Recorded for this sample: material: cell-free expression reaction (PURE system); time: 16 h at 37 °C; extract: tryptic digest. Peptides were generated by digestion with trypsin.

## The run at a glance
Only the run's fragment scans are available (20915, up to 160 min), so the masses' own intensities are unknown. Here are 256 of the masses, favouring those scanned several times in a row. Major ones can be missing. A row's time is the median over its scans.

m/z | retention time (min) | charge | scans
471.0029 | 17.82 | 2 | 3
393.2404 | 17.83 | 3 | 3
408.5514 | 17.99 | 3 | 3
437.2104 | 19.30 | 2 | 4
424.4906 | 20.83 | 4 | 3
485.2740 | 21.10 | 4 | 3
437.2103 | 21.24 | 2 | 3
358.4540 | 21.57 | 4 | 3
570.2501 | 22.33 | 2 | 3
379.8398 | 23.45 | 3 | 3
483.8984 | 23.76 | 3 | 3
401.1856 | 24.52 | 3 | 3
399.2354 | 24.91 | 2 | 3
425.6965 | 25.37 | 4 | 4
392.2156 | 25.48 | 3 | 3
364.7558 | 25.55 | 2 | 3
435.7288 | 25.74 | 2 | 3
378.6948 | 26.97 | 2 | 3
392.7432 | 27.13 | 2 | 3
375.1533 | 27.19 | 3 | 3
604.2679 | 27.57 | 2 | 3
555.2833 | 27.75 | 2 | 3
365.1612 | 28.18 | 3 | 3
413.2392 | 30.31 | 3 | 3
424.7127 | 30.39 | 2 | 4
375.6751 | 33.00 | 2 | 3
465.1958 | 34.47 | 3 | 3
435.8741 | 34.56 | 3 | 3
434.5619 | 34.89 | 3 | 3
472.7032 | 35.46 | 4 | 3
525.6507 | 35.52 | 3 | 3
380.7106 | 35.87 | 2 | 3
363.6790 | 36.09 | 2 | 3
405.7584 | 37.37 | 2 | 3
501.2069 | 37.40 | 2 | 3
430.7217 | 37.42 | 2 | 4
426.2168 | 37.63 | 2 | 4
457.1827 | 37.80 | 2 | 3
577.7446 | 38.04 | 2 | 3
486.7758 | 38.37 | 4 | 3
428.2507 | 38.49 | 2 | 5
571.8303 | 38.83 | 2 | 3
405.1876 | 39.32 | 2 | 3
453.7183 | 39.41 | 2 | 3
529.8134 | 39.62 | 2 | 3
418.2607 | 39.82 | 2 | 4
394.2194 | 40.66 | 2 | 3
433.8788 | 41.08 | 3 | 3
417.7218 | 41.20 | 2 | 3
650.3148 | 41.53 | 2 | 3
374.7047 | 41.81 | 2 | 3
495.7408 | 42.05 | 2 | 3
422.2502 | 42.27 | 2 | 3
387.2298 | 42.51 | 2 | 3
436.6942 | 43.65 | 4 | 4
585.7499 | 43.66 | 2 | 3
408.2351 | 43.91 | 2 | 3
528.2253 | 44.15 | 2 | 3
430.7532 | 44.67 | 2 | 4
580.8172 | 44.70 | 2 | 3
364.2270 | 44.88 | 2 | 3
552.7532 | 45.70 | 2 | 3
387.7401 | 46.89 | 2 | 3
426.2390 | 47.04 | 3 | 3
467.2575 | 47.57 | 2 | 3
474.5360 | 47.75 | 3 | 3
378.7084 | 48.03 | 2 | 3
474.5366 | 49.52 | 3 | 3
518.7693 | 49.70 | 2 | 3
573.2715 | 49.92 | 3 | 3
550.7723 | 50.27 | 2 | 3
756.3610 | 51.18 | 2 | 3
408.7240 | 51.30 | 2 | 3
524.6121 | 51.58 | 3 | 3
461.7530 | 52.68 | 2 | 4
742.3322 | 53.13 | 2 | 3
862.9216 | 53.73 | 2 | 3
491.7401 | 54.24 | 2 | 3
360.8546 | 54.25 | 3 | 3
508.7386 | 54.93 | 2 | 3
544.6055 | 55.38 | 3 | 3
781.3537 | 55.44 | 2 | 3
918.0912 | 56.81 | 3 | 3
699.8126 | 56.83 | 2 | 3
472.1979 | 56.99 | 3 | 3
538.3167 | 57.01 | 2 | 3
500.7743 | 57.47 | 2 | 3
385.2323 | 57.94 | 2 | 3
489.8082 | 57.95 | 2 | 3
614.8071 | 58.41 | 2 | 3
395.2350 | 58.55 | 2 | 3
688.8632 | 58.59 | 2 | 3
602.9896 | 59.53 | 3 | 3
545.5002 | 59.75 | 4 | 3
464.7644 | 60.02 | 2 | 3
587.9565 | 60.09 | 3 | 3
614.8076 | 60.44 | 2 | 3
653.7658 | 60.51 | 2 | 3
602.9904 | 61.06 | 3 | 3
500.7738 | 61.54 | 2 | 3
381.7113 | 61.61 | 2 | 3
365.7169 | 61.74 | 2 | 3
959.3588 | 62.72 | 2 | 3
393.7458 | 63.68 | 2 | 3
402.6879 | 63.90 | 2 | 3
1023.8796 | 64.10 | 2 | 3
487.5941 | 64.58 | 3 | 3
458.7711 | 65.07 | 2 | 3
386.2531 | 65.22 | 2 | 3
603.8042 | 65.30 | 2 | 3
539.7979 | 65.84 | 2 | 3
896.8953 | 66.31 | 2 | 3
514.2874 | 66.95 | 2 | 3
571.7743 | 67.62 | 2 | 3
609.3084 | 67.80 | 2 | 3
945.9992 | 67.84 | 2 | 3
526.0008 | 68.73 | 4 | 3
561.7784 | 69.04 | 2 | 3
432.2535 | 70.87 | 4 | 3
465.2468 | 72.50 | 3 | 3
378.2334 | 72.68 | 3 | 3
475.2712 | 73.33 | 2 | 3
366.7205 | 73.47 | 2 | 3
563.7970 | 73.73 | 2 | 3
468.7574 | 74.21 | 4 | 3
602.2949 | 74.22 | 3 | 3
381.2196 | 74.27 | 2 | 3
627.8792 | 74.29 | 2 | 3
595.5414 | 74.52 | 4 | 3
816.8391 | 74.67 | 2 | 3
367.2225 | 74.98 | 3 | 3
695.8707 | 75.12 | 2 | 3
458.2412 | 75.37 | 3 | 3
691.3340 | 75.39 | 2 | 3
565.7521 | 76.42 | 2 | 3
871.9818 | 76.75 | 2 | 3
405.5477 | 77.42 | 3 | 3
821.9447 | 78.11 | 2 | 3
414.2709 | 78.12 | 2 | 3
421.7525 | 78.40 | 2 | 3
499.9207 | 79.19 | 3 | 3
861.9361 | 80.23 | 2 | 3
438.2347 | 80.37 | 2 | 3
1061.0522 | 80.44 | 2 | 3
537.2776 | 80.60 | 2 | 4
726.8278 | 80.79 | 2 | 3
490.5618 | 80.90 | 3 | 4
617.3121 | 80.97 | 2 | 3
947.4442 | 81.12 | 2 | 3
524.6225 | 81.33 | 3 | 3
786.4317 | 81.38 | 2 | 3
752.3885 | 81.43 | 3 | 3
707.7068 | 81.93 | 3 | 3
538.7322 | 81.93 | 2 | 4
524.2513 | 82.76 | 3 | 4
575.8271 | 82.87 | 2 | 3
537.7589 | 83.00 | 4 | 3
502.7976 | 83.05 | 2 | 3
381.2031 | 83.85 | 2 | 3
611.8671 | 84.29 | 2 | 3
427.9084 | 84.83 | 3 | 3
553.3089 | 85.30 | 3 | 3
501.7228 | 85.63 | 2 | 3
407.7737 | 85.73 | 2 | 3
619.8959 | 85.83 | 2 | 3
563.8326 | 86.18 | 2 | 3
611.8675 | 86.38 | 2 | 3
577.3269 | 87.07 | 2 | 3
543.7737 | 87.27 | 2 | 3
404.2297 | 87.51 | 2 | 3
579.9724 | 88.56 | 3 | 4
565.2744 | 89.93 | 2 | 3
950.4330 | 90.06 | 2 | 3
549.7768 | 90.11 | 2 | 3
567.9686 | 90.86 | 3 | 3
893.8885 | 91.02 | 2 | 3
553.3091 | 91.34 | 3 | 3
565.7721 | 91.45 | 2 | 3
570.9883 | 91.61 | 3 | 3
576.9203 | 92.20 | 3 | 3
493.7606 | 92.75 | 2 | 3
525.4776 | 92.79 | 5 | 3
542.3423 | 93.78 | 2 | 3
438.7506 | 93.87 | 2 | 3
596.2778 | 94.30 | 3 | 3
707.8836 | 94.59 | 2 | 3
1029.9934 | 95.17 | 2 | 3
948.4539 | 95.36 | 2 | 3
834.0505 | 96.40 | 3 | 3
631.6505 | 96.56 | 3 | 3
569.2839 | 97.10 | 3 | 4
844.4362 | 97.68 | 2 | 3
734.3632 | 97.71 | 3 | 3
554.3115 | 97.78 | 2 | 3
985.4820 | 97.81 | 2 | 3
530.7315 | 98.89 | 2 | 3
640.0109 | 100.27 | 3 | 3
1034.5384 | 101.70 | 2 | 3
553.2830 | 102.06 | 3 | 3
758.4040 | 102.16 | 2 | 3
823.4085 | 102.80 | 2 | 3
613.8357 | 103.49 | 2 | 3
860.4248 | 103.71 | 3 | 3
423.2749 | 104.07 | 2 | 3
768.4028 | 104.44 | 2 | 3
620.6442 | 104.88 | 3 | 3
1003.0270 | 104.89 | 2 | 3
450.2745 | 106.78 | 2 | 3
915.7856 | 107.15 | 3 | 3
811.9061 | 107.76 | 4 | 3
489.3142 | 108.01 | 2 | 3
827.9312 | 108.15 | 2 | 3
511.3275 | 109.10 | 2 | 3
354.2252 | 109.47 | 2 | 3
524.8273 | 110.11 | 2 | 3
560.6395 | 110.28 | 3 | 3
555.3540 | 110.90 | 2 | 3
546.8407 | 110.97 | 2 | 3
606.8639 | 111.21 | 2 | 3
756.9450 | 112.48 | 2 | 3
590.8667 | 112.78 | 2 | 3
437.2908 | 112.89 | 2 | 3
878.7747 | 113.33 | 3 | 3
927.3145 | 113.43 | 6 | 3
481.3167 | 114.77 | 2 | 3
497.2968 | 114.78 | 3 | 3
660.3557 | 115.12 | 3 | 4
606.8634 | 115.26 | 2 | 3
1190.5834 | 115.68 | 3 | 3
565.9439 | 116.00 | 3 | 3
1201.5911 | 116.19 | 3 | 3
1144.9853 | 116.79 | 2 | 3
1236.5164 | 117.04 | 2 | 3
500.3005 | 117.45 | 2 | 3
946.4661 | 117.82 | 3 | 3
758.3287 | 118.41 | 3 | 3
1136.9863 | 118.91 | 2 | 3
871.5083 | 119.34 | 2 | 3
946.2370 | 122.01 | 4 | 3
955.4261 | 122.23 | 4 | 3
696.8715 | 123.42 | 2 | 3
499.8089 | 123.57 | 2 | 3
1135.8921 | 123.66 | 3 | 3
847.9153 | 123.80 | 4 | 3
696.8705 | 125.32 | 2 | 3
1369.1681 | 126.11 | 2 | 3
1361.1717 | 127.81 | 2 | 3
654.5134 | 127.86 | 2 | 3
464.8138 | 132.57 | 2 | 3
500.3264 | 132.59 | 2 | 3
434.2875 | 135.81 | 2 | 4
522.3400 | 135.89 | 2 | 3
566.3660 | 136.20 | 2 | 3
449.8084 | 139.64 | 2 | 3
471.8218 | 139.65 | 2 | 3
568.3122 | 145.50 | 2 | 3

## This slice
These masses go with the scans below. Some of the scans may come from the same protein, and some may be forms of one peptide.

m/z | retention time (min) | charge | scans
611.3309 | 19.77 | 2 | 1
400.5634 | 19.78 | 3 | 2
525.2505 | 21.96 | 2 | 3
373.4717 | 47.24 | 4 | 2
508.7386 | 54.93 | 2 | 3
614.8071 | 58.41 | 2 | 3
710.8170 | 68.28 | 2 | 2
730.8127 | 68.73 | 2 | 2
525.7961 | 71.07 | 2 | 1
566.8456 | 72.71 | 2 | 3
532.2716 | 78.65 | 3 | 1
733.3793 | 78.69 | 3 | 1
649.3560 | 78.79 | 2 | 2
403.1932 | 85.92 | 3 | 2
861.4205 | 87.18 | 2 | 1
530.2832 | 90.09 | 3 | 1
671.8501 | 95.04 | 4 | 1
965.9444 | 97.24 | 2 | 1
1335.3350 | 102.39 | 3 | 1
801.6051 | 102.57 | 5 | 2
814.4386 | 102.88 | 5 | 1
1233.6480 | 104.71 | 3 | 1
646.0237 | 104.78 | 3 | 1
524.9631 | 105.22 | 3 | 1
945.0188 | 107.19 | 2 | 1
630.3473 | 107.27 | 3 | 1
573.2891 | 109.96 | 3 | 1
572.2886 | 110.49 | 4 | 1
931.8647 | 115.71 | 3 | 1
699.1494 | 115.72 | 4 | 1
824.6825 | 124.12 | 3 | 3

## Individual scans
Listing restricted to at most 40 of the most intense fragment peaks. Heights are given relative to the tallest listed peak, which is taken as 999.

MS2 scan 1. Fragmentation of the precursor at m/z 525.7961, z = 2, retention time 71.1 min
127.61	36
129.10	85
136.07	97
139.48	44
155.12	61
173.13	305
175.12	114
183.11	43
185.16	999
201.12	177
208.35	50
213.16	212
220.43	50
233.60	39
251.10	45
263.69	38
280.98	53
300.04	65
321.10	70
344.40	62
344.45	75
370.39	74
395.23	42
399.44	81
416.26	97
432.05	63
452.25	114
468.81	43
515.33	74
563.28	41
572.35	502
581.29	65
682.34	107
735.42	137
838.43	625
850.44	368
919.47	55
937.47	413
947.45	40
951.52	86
Possible peptides:
- VIGVTEGFTK (confidence 99%)
From: Large ribosomal subunit protein uL6 (rplF, P0AG57, Escherichia coli)
What each peak is: 185.16 = a2 | 838.43 = y8 | 213.16 = b2 | 452.25 = y4 | 682.34 = y6 | 951.52 = y9 | 129.10 = y1-H2O | 581.29 = y5 | 395.23 = y3 | 563.28 = y5-H2O

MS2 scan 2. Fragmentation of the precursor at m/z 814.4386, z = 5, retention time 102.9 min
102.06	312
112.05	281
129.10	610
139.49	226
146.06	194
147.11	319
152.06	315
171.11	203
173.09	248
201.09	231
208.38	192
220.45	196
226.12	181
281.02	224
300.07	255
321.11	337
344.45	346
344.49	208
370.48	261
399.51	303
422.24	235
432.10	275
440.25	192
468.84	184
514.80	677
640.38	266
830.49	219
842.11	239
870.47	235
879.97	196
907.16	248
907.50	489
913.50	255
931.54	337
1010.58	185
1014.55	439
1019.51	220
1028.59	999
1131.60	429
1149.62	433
Possible peptides:
- AAVKGNVINLSLGFSHPVDHQLPAGITAECPTQTEIVLK (confidence 60%)
From: Large ribosomal subunit protein uL6 (rplF, P0AG57, Escherichia coli), if the peptide is right
What each peak is: 1028.59 = y9 | 514.80 = y9++ | 129.10 = y1-H2O | 1149.62 = b22++ | 1131.60 = y10 | 931.54 = y8 | 147.11 = y1 | 102.06 = immonium E | 830.49 = y7 | 440.25 = internal PAGIT | 1010.58 = y9-H2O | 226.12 = internal PAG

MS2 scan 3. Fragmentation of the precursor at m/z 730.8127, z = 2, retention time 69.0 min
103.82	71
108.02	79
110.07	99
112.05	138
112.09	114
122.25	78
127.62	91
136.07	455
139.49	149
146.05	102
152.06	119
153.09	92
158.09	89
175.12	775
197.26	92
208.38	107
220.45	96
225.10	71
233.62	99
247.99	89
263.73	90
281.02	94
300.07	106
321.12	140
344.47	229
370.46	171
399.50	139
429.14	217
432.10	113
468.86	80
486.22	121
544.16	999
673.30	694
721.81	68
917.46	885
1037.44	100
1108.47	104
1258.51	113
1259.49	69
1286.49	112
Possible peptides: unassigned

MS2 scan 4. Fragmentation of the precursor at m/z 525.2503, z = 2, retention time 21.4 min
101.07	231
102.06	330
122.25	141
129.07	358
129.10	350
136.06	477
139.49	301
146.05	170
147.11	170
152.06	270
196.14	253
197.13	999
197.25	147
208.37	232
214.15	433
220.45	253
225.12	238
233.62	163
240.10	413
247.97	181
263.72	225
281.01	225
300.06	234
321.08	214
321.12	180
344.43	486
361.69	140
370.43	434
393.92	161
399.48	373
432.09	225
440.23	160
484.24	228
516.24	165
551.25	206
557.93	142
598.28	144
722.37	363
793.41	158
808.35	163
Possible peptides:
- QLEQEQM[Oxidation]K (confidence 90%)
From: Large ribosomal subunit protein bL19 (rplS, P0A7K8, Escherichia coli)
What each peak is: 214.15 = a2 | 129.10 = y1-H2O | 102.06 = immonium E | 225.12 = b2-NH3 | 101.07 = a1 | 551.25 = y4 | 147.11 = y1 | 516.24 = precursor-H2O++ | 808.35 = y6

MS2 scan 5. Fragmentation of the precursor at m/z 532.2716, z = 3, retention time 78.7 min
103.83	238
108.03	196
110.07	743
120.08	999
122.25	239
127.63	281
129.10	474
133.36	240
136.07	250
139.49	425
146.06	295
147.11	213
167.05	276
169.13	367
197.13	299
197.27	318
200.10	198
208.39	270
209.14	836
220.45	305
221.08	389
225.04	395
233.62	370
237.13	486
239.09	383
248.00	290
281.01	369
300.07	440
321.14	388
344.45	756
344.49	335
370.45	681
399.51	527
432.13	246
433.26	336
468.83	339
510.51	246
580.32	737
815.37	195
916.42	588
Possible peptides:
- HVPVFVTDEMVGHK (confidence 90%)
From: Small ribosomal subunit protein uS19 (rpsS, P0A7U5, Escherichia coli)
What each peak is: 120.08 = immonium F | 209.14 = a2 | 110.07 = immonium H | 580.32 = b5 | 916.42 = y8 | 237.13 = b2 | 129.10 = y1-H2O | 433.26 = b4 | 147.11 = y1 | 815.37 = y7

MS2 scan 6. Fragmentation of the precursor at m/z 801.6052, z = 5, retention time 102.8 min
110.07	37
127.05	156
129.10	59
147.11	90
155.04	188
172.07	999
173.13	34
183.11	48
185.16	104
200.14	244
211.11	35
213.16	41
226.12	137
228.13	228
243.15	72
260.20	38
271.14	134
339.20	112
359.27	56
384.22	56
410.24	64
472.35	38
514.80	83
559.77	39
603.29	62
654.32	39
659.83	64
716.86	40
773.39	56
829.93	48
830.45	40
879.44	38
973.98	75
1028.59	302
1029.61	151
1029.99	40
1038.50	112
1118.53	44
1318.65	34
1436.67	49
Possible peptides:
- GNVINLSLGFSHPVDHQLPAGITAEC[Glutathione]PTQTEIVLK (confidence 40%)
From: Large ribosomal subunit protein uL6 (rplF, P0AG57, Escherichia coli), if the peptide is right
What each peak is: 172.07 = b2 | 1028.59 = y9 | 200.14 = internal IN-CO | 228.13 = internal IN | 155.04 = b2-NH3 | 226.12 = internal PAG | 271.14 = b3 | 339.20 = internal QLP | 1038.50 = y17++ | 185.16 = internal VI-CO | 147.11 = y1 | 514.80 = y9++ | 243.15 = a3 | 410.24 = internal QLPA | 129.10 = y1-H2O | 359.27 = y3 | 384.22 = b4 | 1436.67 = y10 | 213.16 = internal VI | 1029.99 = y17-NH3++ | 472.35 = y4 | 260.20 = y2 | 110.07 = immonium H

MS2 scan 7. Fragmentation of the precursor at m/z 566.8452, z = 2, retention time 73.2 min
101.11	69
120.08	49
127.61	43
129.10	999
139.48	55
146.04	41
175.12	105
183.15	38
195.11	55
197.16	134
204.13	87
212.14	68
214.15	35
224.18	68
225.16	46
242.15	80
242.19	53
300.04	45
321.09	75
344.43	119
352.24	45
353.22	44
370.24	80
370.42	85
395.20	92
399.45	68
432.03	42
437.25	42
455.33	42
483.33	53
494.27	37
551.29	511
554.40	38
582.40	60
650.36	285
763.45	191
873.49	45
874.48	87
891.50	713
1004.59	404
Possible peptides:
- KLQLVGVGYR (confidence 99%)
From: Large ribosomal subunit protein uL6 (rplF, P0AG57, Escherichia coli)
What each peak is: 891.50 = y8 | 551.29 = y5 | 1004.59 = y9 | 650.36 = y6 | 763.45 = y7 | 175.12 = y1 | 395.20 = y3 | 874.48 = y8-NH3 | 242.15 = internal LQ | 370.24 = b3 | 101.11 = a1 | 224.18 = b2-H2O | 582.40 = b5 | 242.19 = b2 | 483.33 = b4 | 225.16 = b2-NH3 | 352.24 = b3-H2O | 353.22 = b3-NH3 | 455.33 = a4 | 554.40 = a5 | 494.27 = y4 | 214.15 = internal LQ-CO

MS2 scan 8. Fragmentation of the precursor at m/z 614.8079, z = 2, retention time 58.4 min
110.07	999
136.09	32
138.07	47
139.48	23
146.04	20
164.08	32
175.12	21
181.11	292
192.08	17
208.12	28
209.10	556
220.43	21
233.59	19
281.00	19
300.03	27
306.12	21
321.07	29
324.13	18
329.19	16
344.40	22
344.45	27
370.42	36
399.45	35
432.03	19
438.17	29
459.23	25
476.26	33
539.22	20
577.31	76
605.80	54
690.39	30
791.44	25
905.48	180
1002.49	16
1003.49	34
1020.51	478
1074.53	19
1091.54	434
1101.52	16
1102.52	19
Possible peptides:
- HADNTLTFGPR (confidence 99%)
From: Large ribosomal subunit protein uL6 (rplF, P0AG57, Escherichia coli)
What each peak is: 110.07 = immonium H | 209.10 = b2 | 1020.51 = y9 | 1091.54 = y10 | 181.11 = a2 | 905.48 = y8 | 577.31 = y5 | 605.80 = precursor-H2O++ | 1003.49 = y9-NH3 | 476.26 = y4 | 690.39 = y6 | 438.17 = b4 | 459.23 = y4-NH3 | 791.44 = y7 | 306.12 = b3-H2O | 175.12 = y1 | 539.22 = b5 | 1074.53 = y10-NH3 | 324.13 = b3 | 1002.49 = y9-H2O | 329.19 = y3

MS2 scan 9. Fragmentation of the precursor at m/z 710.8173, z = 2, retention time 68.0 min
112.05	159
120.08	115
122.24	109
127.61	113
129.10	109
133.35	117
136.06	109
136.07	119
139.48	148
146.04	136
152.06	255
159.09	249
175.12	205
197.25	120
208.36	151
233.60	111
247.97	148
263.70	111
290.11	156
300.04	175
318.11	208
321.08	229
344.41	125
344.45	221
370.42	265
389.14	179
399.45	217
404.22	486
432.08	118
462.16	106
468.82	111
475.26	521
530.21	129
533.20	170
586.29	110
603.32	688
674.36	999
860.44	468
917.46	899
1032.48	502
Possible peptides:
- D[Dehydrated]GYADGWAQAGTAR (confidence 85%)
From: Large ribosomal subunit protein uL6 (rplF, P0AG57, Escherichia coli)
What each peak is: 674.36 = y7 | 917.46 = y9 | 603.32 = y6 | 475.26 = y5 | 1032.48 = y10 | 404.22 = y4 | 860.44 = y8 | 159.09 = immonium W | 318.11 = b3 | 175.12 = y1 | 389.14 = b4 | 290.11 = a3 | 136.07 = immonium Y | 586.29 = y6-NH3

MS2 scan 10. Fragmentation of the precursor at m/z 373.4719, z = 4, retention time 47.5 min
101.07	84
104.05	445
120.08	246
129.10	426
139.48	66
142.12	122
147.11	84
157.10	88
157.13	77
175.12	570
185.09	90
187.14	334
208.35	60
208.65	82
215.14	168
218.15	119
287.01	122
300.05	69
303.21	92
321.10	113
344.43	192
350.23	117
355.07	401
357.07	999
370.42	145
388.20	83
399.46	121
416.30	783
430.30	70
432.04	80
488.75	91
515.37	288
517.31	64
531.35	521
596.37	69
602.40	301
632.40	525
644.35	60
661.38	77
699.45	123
Possible peptides:
- DALSVLYDVVLKR (confidence 45%)
From: Small ribosomal subunit protein uS2 (rpsB, Q5PAF6, Anaplasma marginale), if the peptide is right
What each peak is: 416.30 = y3 | 175.12 = y1 | 515.37 = y4 | 303.21 = y2 | 208.65 = y3++

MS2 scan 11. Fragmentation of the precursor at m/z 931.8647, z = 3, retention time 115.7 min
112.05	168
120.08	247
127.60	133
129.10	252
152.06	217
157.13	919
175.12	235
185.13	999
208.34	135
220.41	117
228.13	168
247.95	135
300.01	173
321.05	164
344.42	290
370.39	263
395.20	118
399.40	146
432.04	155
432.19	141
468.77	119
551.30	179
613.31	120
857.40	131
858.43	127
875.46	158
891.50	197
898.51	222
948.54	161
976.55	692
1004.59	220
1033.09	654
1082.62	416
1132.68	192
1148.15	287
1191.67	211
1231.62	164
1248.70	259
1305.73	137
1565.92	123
Against scan 7, the neutral mass is about 1660.90 Da heavier. Recurring here: that scan's y1, y3, y5, y8 and y9.
Possible peptides:
- ALLNSMVIGVTEGFTKKLQLVGVGYR (confidence 99%)
From: Large ribosomal subunit protein uL6 (rplF, P0AG57, Escherichia coli)
What each peak is: 185.13 = b2 | 157.13 = a2 | 976.55 = y18++ | 1033.09 = y19++ | 1082.62 = y20++ | 1148.15 = y21++ | 1248.70 = y23++ | 120.08 = immonium F | 175.12 = y1 | 898.51 = y16++ | 1004.59 = y9 | 1191.67 = y22++ | 891.50 = y8 | 1132.68 = y10 | 551.30 = y5 | 228.13 = internal LN | 432.19 = internal NSMV | 1565.92 = y14 | 613.31 = b6-NH3 | 395.20 = y3

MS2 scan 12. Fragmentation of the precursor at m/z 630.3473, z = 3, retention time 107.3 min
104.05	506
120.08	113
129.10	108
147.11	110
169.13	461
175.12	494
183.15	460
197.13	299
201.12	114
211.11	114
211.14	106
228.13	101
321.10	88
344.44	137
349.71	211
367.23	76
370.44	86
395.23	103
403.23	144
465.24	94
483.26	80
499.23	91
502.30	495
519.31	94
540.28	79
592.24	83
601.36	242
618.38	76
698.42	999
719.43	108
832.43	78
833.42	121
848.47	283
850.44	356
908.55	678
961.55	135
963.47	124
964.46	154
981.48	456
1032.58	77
Possible peptides:
- AGPGSLGPVNMPIPVVIDR (confidence 99%)
From: Proline--tRNA ligase (proS, P16659, Escherichia coli)
What each peak is: 698.42 = y6 | 908.55 = y8 | 104.05 = immonium M | 502.30 = y4 | 175.12 = y1 | 169.13 = internal PV-CO | 183.15 = internal PI-CO | 981.48 = b11 | 850.44 = b10 | 197.13 = internal PV | 601.36 = y5 | 349.71 = y6++ | 964.46 = b11-NH3 | 403.23 = y3 | 963.47 = b11-H2O | 201.12 = internal SL | 211.14 = internal PI | 465.24 = b6-H2O | 483.26 = b6 | 540.28 = b7 | 832.43 = b10-H2O | 367.23 = internal LGPV
Likely also present: INALETVTIASK (2+), giving 147.11 = y1 | 228.13 = b2 | 519.31 = y5 | 618.38 = y6 | 719.43 = y7 | 848.47 = y8 | 961.55 = y9

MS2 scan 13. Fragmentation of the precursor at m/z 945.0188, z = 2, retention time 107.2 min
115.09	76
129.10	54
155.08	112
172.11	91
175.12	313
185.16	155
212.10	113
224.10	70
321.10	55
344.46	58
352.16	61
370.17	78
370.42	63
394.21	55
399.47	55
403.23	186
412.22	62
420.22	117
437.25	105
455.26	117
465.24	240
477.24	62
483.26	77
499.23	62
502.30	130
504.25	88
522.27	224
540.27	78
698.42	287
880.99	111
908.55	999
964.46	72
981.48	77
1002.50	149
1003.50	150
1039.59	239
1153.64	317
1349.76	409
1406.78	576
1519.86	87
Same neutral mass as scan 12, at another charge and at about the same time. Recurring here: that scan's b6, b7, b11, y1, y3, y4, y6 and y8.
Possible peptides:
- AGPGSLGPVNMPIPVVIDR (confidence 99%)
From: Proline--tRNA ligase (proS, P16659, Escherichia coli)
What each peak is: 908.55 = y8 | 1406.78 = y13 | 1349.76 = y12 | 1153.64 = y10 | 175.12 = y1 | 698.42 = y6 | 465.24 = b6-H2O | 1039.59 = y9 | 522.27 = b7-H2O | 403.23 = y3 | 502.30 = y4 | 455.26 = a6 | 212.10 = internal GPG | 155.08 = internal GP | 880.99 = y17++ | 1519.86 = y14 | 370.17 = b5 | 540.27 = b7 | 981.48 = b11 | 483.26 = b6 | 964.46 = b11-NH3 | 412.22 = internal PGSLG | 352.16 = b5-H2O

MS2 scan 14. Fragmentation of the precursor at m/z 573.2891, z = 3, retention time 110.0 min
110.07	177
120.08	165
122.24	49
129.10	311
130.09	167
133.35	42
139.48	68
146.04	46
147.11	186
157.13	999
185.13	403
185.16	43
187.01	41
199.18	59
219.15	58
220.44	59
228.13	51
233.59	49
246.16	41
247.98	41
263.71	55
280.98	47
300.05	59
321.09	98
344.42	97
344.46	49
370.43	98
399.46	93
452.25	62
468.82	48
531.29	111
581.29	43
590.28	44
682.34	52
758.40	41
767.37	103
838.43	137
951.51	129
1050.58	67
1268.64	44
Possible peptides: unknown

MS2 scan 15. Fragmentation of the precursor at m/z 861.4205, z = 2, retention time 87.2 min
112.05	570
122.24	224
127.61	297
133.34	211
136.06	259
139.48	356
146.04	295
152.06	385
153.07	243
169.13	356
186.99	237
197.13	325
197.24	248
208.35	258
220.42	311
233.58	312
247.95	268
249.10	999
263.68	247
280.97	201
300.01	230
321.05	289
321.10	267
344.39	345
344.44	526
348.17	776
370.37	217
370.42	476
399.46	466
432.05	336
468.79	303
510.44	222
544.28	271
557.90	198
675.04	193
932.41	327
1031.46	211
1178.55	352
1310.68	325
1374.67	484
Possible peptides:
- [Gln->pyro-Glu]-QHVPVFVTDEM[Oxidation]VGHK (confidence 90%)
From: Small ribosomal subunit protein uS19 (rpsS, P0A7U5, Escherichia coli)
What each peak is: 249.10 = b2 | 348.17 = b3 | 1374.67 = y12 | 1178.55 = y10 | 932.41 = y8 | 544.28 = b5 | 1031.46 = y9

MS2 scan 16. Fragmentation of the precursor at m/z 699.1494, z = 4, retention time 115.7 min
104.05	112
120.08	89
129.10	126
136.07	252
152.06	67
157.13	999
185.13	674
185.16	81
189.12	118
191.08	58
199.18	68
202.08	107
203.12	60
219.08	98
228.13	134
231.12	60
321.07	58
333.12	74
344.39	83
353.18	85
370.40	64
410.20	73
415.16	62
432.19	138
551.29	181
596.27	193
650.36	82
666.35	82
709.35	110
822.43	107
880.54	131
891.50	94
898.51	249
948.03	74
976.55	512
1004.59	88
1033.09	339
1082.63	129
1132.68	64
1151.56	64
The same neutral mass as scan 11, at another charge and at about the same time. The peaks in common include scan 11's y5, y8, y9, y10, y16++, y18++, y19++ and y20++.
Possible peptides:
- ALLNSMVIGVTEGFTKKLQLVGVGYR (confidence 90%)
From: Large ribosomal subunit protein uL6 (rplF, P0AG57, Escherichia coli)
What each peak is: 157.13 = a2 | 185.13 = b2 | 976.55 = y18++ | 1033.09 = y19++ | 136.07 = immonium Y | 898.51 = y16++ | 551.29 = y5 | 432.19 = internal NSMV | 228.13 = internal LN | 1082.63 = y20++ | 104.05 = immonium M | 822.43 = b16-H2O++ | 202.08 = internal NS | 219.08 = internal SM | 891.50 = y8 | 120.08 = immonium F | 1004.59 = y9 | 650.36 = y6 | 333.12 = internal NSM | 948.03 = y17++ | 1132.68 = y10 | 203.12 = internal MV-CO | 231.12 = internal MV | 191.08 = internal SM-CO

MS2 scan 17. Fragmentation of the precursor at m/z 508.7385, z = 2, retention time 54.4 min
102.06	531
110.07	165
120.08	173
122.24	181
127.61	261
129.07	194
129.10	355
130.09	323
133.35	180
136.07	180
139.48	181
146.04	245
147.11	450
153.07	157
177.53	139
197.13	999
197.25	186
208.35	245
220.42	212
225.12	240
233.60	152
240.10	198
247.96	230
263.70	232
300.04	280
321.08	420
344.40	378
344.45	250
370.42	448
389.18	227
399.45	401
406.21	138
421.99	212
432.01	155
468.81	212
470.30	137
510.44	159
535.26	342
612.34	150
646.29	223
Possible peptides:
- [Gln->pyro-Glu]-QLEQEQMK (confidence 99%)
From: Large ribosomal subunit protein bL19 (rplS, P0A7K8, Escherichia coli)
What each peak is: 197.13 = a2 | 102.06 = immonium E | 147.11 = y1 | 129.10 = y1-H2O | 535.26 = y4 | 130.09 = y1-NH3 | 225.12 = b2 | 389.18 = y3-NH3 | 646.29 = y5-NH3 | 406.21 = y3

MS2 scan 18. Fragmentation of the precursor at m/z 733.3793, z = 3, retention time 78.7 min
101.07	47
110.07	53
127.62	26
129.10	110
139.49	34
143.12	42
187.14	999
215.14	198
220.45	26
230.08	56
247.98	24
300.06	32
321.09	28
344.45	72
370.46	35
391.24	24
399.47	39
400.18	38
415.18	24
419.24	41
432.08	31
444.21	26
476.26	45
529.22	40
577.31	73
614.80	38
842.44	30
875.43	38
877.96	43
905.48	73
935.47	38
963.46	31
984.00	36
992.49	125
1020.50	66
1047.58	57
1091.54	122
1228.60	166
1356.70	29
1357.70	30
Against scan 8, the neutral mass is about 969.51 Da heavier. Recurring here: that scan's y4, y5, y8, y9 and y10.
Possible peptides:
- TLNDAVEVKHADNTLTFGPR (confidence 99%)
From: Large ribosomal subunit protein uL6 (rplF, P0AG57, Escherichia coli)
What each peak is: 187.14 = a2 | 215.14 = b2 | 1228.60 = y11 | 992.49 = y18++ | 1091.54 = y10 | 905.48 = y8 | 577.31 = y5 | 1020.50 = y9 | 230.08 = internal ND | 110.07 = immonium H | 476.26 = y4 | 877.96 = y16++ | 614.80 = y11++ | 400.18 = internal NDAV | 935.47 = b17++ | 984.00 = y18-NH3++ | 1357.70 = y12 13C | 842.44 = y15++ | 1356.70 = y12 | 444.21 = b4 | 415.18 = internal DAVE

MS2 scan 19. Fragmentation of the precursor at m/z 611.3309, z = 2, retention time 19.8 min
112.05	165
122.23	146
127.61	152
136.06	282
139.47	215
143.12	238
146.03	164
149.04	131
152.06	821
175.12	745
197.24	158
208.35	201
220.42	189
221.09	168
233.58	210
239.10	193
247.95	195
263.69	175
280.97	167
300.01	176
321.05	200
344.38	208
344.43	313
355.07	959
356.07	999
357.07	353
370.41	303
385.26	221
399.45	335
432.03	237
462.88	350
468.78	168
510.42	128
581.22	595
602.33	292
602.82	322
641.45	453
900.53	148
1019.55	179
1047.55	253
Possible peptides: no confident match

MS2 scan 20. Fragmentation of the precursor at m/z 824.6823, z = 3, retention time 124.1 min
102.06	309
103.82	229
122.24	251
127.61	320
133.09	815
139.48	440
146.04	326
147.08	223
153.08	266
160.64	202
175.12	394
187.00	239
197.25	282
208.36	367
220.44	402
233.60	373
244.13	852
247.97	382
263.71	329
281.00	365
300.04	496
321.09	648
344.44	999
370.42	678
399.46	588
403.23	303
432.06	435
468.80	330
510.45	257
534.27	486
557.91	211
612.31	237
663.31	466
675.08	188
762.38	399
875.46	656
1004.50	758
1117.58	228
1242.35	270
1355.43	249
Possible peptides: not identified

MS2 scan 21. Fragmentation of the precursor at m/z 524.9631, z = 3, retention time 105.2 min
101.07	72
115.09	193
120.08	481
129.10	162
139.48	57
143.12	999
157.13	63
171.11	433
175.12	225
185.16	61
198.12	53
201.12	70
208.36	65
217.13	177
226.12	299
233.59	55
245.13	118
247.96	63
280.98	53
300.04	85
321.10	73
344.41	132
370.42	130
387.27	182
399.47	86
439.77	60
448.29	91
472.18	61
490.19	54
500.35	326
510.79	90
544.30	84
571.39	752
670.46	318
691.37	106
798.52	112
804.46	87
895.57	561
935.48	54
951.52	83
Possible peptides:
- AVEGSSFPQVALLVR (confidence 99%)
From: Proline--tRNA ligase (proS, P16659, Escherichia coli)
What each peak is: 143.12 = a2 | 571.39 = y5 | 895.57 = y8 | 120.08 = immonium F | 171.11 = b2 | 500.35 = y4 | 670.46 = y6 | 226.12 = internal PQ | 175.12 = y1 | 387.27 = y3 | 217.13 = internal FP-CO | 245.13 = internal FP | 798.52 = y7 | 448.29 = y8++ | 101.07 = immonium Q | 439.77 = y8-NH3++ | 198.12 = internal PQ-CO

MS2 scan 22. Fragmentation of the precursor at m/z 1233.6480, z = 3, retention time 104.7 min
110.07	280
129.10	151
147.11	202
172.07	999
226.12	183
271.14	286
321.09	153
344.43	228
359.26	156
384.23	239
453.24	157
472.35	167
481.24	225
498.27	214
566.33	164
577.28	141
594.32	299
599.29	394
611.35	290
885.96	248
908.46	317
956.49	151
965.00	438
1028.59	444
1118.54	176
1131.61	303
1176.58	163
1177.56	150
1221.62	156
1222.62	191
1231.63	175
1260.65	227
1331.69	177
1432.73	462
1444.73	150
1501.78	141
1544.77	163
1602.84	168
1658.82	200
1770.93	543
Possible peptides:
- GNVINLSLGFSHPVDHQLPAGITAECPTQTEIVLK (confidence 99%)
From: Large ribosomal subunit protein uL6 (rplF, P0AG57, Escherichia coli)
What each peak is: 172.07 = b2 | 1770.93 = y17 | 1432.73 = y13 | 1028.59 = y9 | 965.00 = b18++ | 908.46 = b17++ | 1131.61 = y10 | 594.32 = b6-NH3 | 611.35 = b6 | 271.14 = b3 | 110.07 = immonium H | 885.96 = y17++ | 384.23 = b4 | 1260.65 = y11 | 481.24 = b5-NH3 | 498.27 = b5 | 147.11 = y1 | 1222.62 = b12-NH3 | 226.12 = internal PAG | 1331.69 = y12 | 1602.84 = y15 | 472.35 = y4 | 1544.77 = y29++ | 1221.62 = b12-H2O | 359.26 = y3 | 129.10 = y1-H2O | 956.49 = b18-NH3++ | 1444.73 = y27++

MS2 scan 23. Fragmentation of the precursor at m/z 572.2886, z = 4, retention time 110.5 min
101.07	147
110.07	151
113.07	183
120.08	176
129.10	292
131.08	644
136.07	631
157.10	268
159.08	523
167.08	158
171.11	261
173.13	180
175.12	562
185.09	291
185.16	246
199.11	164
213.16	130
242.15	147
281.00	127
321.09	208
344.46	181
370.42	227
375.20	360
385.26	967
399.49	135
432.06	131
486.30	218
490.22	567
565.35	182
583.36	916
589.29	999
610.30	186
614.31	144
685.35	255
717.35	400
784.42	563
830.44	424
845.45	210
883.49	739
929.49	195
Possible peptides: unknown
Several fragments fit a peptide of similar m/z: KGDEIAAVVLQVDAER (3+), giving 175.12 = y1 | 375.20 = y3 | 490.22 = y4 | 589.29 = y5 | 614.31 = b6 | 685.35 = b7 | 717.35 = y6 | 784.42 = b8 | 830.44 = y7 | 883.49 = b9

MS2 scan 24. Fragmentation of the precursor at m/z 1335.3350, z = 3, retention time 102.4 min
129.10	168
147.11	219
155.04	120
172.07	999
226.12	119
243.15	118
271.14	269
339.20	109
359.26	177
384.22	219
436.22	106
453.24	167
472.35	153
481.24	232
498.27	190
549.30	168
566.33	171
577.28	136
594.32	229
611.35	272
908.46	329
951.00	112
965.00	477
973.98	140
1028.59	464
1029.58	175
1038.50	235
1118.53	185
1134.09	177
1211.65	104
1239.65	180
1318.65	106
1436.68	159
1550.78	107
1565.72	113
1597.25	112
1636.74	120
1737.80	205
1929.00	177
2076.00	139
Against scan 22, the neutral mass is about 305.06 Da heavier. Shared peaks include that scan's b5, b6, b17++, b18++, y1, y3, y4 and y9. Moved by the same mass: that scan's y10 to 1436.68, y11 to 1565.72, y12 to 1636.74, y13 to 1737.80, y17 to 2076.00.
Possible peptides:
- GNVINLSLGFSHPVDHQLPAGITAEC[Glutathione]PTQTEIVLK (confidence 90%)
From: Large ribosomal subunit protein uL6 (rplF, P0AG57, Escherichia coli)
What each peak is: 172.07 = b2 | 965.00 = b18++ | 1028.59 = y9 | 908.46 = b17++ | 611.35 = b6 | 271.14 = b3 | 1038.50 = y17++ | 481.24 = b5-NH3 | 594.32 = b6-NH3 | 384.22 = b4 | 147.11 = y1 | 1737.80 = y13 | 498.27 = b5 | 1239.65 = b12 | 359.26 = y3 | 1929.00 = b18 | 1134.09 = b22++ | 129.10 = y1-H2O | 1436.68 = y10 | 472.35 = y4 | 2076.00 = y17 | 155.04 = b2-NH3 | 1636.74 = y12 | 226.12 = internal PAG | 243.15 = a3 | 1565.72 = y11 | 1597.25 = y27++ | 339.20 = internal QLP | 1550.78 = b15 | 1211.65 = a12

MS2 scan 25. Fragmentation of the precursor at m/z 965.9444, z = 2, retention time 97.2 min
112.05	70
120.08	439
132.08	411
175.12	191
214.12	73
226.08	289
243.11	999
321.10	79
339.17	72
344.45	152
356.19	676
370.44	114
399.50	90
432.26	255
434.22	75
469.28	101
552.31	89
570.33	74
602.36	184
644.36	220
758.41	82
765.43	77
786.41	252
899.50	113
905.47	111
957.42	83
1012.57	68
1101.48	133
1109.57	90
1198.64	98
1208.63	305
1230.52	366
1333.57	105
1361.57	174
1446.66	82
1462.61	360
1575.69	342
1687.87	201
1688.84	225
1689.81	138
Possible peptides:
- NQILTMGC[Glutathione]YGIGVTR (confidence 90%)
From: Proline--tRNA ligase (proS, P16659, Escherichia coli)
What each peak is: 243.11 = b2 | 356.19 = b3 | 1230.52 = y9 | 1462.61 = y11 | 1575.69 = y12 | 226.08 = b2-NH3 | 432.26 = y4 | 175.12 = y1 | 602.36 = y6 | 1361.57 = y10 | 469.28 = b4 | 552.31 = b5-H2O | 957.42 = precursor-NH3++ | 765.43 = y7 | 339.17 = b3-NH3

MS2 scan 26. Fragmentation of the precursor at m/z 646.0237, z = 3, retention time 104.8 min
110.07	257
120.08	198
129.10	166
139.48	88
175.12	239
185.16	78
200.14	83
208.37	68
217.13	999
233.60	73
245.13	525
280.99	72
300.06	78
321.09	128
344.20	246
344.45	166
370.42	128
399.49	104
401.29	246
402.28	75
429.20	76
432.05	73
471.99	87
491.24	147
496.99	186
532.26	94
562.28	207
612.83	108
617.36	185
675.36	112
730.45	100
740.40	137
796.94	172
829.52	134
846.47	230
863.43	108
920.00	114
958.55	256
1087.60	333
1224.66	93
Possible peptides:
- PFVLGPTHEEVITDLIR (confidence 99%)
From: Proline--tRNA ligase (proS, P16659, Escherichia coli)
What each peak is: 217.13 = a2 | 245.13 = b2 | 1087.60 = y9 | 110.07 = immonium H | 958.55 = y8 | 344.20 = b3 | 401.29 = y3 | 175.12 = y1 | 846.47 = y15++ | 120.08 = immonium F | 617.36 = y5 | 796.94 = y14++ | 740.40 = y13++ | 829.52 = y7 | 920.00 = y16++ | 612.83 = y10++ | 730.45 = y6 | 1224.66 = y10

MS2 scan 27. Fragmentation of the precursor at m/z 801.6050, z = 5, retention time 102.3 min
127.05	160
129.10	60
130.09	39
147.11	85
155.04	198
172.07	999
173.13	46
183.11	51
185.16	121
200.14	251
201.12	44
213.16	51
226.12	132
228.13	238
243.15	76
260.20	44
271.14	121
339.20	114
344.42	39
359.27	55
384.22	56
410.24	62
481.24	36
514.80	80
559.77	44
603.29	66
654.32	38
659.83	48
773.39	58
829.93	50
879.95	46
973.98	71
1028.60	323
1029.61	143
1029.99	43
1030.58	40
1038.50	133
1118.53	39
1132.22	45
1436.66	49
Possible peptides:
- GNVINLSLGFSHPVDHQLPAGITAEC[Glutathione]PTQTEIVLK (confidence 40%)
From: Large ribosomal subunit protein uL6 (rplF, P0AG57, Escherichia coli), if the peptide is right
What each peak is: 172.07 = b2 | 1028.60 = y9 | 200.14 = internal IN-CO | 228.13 = internal IN | 155.04 = b2-NH3 | 1038.50 = y17++ | 226.12 = internal PAG | 185.16 = internal VI-CO | 271.14 = b3 | 339.20 = internal QLP | 147.11 = y1 | 514.80 = y9++ | 243.15 = a3 | 410.24 = internal QLPA | 129.10 = y1-H2O | 384.22 = b4 | 359.27 = y3 | 213.16 = internal VI | 183.11 = internal LS-H2O | 1436.66 = y10 | 173.13 = internal LS-CO | 201.12 = internal LS | 260.20 = y2 | 1029.99 = y17-NH3++ | 130.09 = y1-NH3 | 481.24 = b5-NH3

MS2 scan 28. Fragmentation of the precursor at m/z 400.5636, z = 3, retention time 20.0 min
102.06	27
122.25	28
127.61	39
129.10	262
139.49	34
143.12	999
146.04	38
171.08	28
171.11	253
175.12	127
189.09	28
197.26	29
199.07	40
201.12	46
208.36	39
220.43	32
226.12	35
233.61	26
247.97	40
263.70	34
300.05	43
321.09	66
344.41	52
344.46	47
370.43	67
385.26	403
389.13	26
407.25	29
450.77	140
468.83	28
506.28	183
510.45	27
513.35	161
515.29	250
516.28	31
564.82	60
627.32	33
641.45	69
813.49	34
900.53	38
Possible peptides:
- AVESGDKKPLR (confidence 99%)
From: Small ribosomal subunit protein uS19 (rpsS, P0A7U5, Escherichia coli)
What each peak is: 143.12 = a2 | 385.26 = y3 | 171.11 = b2 | 515.29 = y9++ | 506.28 = y9-H2O++ | 513.35 = y4 | 450.77 = y8++ | 175.12 = y1 | 641.45 = y5 | 564.82 = y10++ | 900.53 = y8 | 813.49 = y7 | 407.25 = y7++ | 102.06 = immonium E | 389.13 = internal ESGD

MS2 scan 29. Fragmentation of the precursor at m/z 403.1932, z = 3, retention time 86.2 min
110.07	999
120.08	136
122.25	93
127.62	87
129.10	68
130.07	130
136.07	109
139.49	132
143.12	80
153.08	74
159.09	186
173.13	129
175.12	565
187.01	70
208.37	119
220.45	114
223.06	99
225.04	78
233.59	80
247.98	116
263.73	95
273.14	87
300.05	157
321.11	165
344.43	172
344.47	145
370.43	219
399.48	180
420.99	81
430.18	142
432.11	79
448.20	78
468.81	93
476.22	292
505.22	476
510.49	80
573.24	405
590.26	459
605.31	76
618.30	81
Possible peptides:
- HYFGINWDR (confidence 99%)
From: Proline--tRNA ligase (proS, P16659, Escherichia coli)
What each peak is: 110.07 = immonium H | 175.12 = y1 | 505.22 = b4 | 590.26 = y4 | 573.24 = y4-NH3 | 476.22 = y3 | 159.09 = immonium W | 430.18 = b3-H2O | 120.08 = immonium F | 136.07 = immonium Y | 273.14 = a2 | 618.30 = b5 | 448.20 = b3

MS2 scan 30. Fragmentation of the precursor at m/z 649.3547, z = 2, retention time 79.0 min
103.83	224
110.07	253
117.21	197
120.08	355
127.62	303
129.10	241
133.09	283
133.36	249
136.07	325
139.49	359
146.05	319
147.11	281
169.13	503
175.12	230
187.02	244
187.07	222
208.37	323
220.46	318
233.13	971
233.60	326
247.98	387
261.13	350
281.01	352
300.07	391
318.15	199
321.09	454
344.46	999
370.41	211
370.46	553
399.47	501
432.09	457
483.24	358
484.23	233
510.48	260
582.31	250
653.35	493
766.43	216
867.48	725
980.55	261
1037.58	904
Possible peptides:
- M[Oxidation]IGLTIAVHNGR (confidence 99%)
From: Small ribosomal subunit protein uS19 (rpsS, P0A7U5, Escherichia coli)
What each peak is: 233.13 = a2 | 1037.58 = y10 | 867.48 = y8 | 653.35 = y6 | 483.24 = y4 | 261.13 = b2 | 980.55 = y9 | 110.07 = immonium H | 582.31 = y5 | 175.12 = y1 | 766.43 = y7 | 318.15 = b3

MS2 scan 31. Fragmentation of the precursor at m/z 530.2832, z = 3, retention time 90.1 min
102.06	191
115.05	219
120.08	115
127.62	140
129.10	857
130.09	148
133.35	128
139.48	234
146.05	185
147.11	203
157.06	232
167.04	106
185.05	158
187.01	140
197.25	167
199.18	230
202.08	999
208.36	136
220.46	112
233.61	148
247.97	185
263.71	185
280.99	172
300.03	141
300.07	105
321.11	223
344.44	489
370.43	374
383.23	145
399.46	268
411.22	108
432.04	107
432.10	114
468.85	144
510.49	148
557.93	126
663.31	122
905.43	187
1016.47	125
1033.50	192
Possible peptides:
- SNIIKQLEQEQMK (confidence 90%)
From: Large ribosomal subunit protein bL19 (rplS, P0A7K8, Escherichia coli)
What each peak is: 202.08 = b2 | 129.10 = y1-H2O | 147.11 = y1 | 1033.50 = y8 | 102.06 = immonium E | 905.43 = y7 | 185.05 = b2-NH3 | 130.09 = y1-NH3 | 1016.47 = y8-NH3 | 663.31 = y5 | 411.22 = b4-NH3

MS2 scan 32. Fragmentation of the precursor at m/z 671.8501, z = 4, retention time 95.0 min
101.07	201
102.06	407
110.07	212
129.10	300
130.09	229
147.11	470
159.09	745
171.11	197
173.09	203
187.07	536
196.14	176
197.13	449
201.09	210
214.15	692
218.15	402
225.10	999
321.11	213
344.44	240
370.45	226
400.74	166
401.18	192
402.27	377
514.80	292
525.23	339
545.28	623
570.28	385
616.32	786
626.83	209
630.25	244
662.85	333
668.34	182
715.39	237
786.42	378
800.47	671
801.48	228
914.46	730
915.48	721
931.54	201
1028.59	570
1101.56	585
Compared with scan 22, this peptide measures about 1014.55 Da lighter. Recurring here: that scan's y1 and y9. Moved by the same mass, divided by the ion's charge: scan 22's b17++ to 401.18 (b7++ here).
Possible peptides:
- SHPVDHQLPAGITAECPTQTEIVLK (confidence 90%)
From: Large ribosomal subunit protein uL6 (rplF, P0AG57, Escherichia coli)
What each peak is: 225.10 = b2 | 1028.59 = y9 | 147.11 = y1 | 102.06 = immonium E | 570.28 = b11++ | 129.10 = y1-H2O | 514.80 = y9++ | 130.09 = y1-NH3 | 110.07 = immonium H | 626.83 = b12++ | 101.07 = immonium Q | 931.54 = y8 | 401.18 = b7++ | 668.34 = b13-H2O++

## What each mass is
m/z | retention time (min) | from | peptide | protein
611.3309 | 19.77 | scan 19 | unlabelled | -
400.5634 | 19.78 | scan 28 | AVESGDKKPLR | rpsS
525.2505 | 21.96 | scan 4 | QLEQEQM[Oxidation]K | rplS
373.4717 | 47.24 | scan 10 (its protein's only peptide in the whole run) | DALSVLYDVVLKR (only a guess) | rpsB, if the peptide is right (rests on one peptide)
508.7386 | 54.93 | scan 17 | [Gln->pyro-Glu]-QLEQEQMK | rplS
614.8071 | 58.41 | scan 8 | HADNTLTFGPR | rplF
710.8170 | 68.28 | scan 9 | D[Dehydrated]GYADGWAQAGTAR | rplF
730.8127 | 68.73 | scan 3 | unlabelled | -
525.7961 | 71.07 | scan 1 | VIGVTEGFTK | rplF
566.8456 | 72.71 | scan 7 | KLQLVGVGYR | rplF
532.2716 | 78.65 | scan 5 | HVPVFVTDEMVGHK | rpsS
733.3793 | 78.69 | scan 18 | TLNDAVEVKHADNTLTFGPR | rplF
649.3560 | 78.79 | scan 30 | M[Oxidation]IGLTIAVHNGR | rpsS
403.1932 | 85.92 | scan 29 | HYFGINWDR | proS
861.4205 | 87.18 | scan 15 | [Gln->pyro-Glu]-QHVPVFVTDEM[Oxidation]VGHK | rpsS
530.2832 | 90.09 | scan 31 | SNIIKQLEQEQMK | rplS
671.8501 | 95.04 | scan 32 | SHPVDHQLPAGITAECPTQTEIVLK | rplF
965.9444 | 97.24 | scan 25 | NQILTMGC[Glutathione]YGIGVTR | proS
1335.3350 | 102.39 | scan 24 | GNVINLSLGFSHPVDHQLPAGITAEC[Glutathione]PTQTEIVLK | rplF
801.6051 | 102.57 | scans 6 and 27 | GNVINLSLGFSHPVDHQLPAGITAEC[Glutathione]PTQTEIVLK (only a guess) | rplF, if the peptide is right
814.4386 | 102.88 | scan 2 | AAVKGNVINLSLGFSHPVDHQLPAGITAECPTQTEIVLK (uncertain) | rplF, if the peptide is right
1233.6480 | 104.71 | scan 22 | GNVINLSLGFSHPVDHQLPAGITAECPTQTEIVLK | rplF
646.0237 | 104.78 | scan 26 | PFVLGPTHEEVITDLIR | proS
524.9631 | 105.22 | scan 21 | AVEGSSFPQVALLVR | proS
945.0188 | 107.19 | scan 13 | AGPGSLGPVNMPIPVVIDR | proS
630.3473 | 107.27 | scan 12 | AGPGSLGPVNMPIPVVIDR | proS
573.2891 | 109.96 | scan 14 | unlabelled | -
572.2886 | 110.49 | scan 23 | unlabelled | -
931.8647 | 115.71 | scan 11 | ALLNSMVIGVTEGFTKKLQLVGVGYR | rplF
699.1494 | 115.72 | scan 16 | ALLNSMVIGVTEGFTKKLQLVGVGYR | rplF
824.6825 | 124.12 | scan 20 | unlabelled | -

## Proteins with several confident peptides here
- Scans 1, 7, 8, 9, 11, 16, 18, 22, 24 and 32: 8 peptides of Large ribosomal subunit protein uL6 (rplF, P0AG57, Escherichia coli). These scans cover residues 36-95 and 100-134 of its 177 residues. Scans 2, 6 and 27 may belong here too.
- Scans 4, 17 and 31: 2 peptides of Large ribosomal subunit protein bL19 (rplS, P0A7K8, Escherichia coli). These scans cover residues 2-14 of its 115 residues.
- Scans 5, 15, 28 and 30: 4 peptides of Small ribosomal subunit protein uS19 (rpsS, P0A7U5, Escherichia coli). These scans cover residues 22-32 and 44-70 of its 92 residues.
- Scans 12, 13, 21, 25, 26 and 29: 5 peptides of Proline--tRNA ligase (proS, P16659, Escherichia coli). These scans cover residues 103-119, 285-299, 333-351, 369-377 and 436-450 of its 572 residues.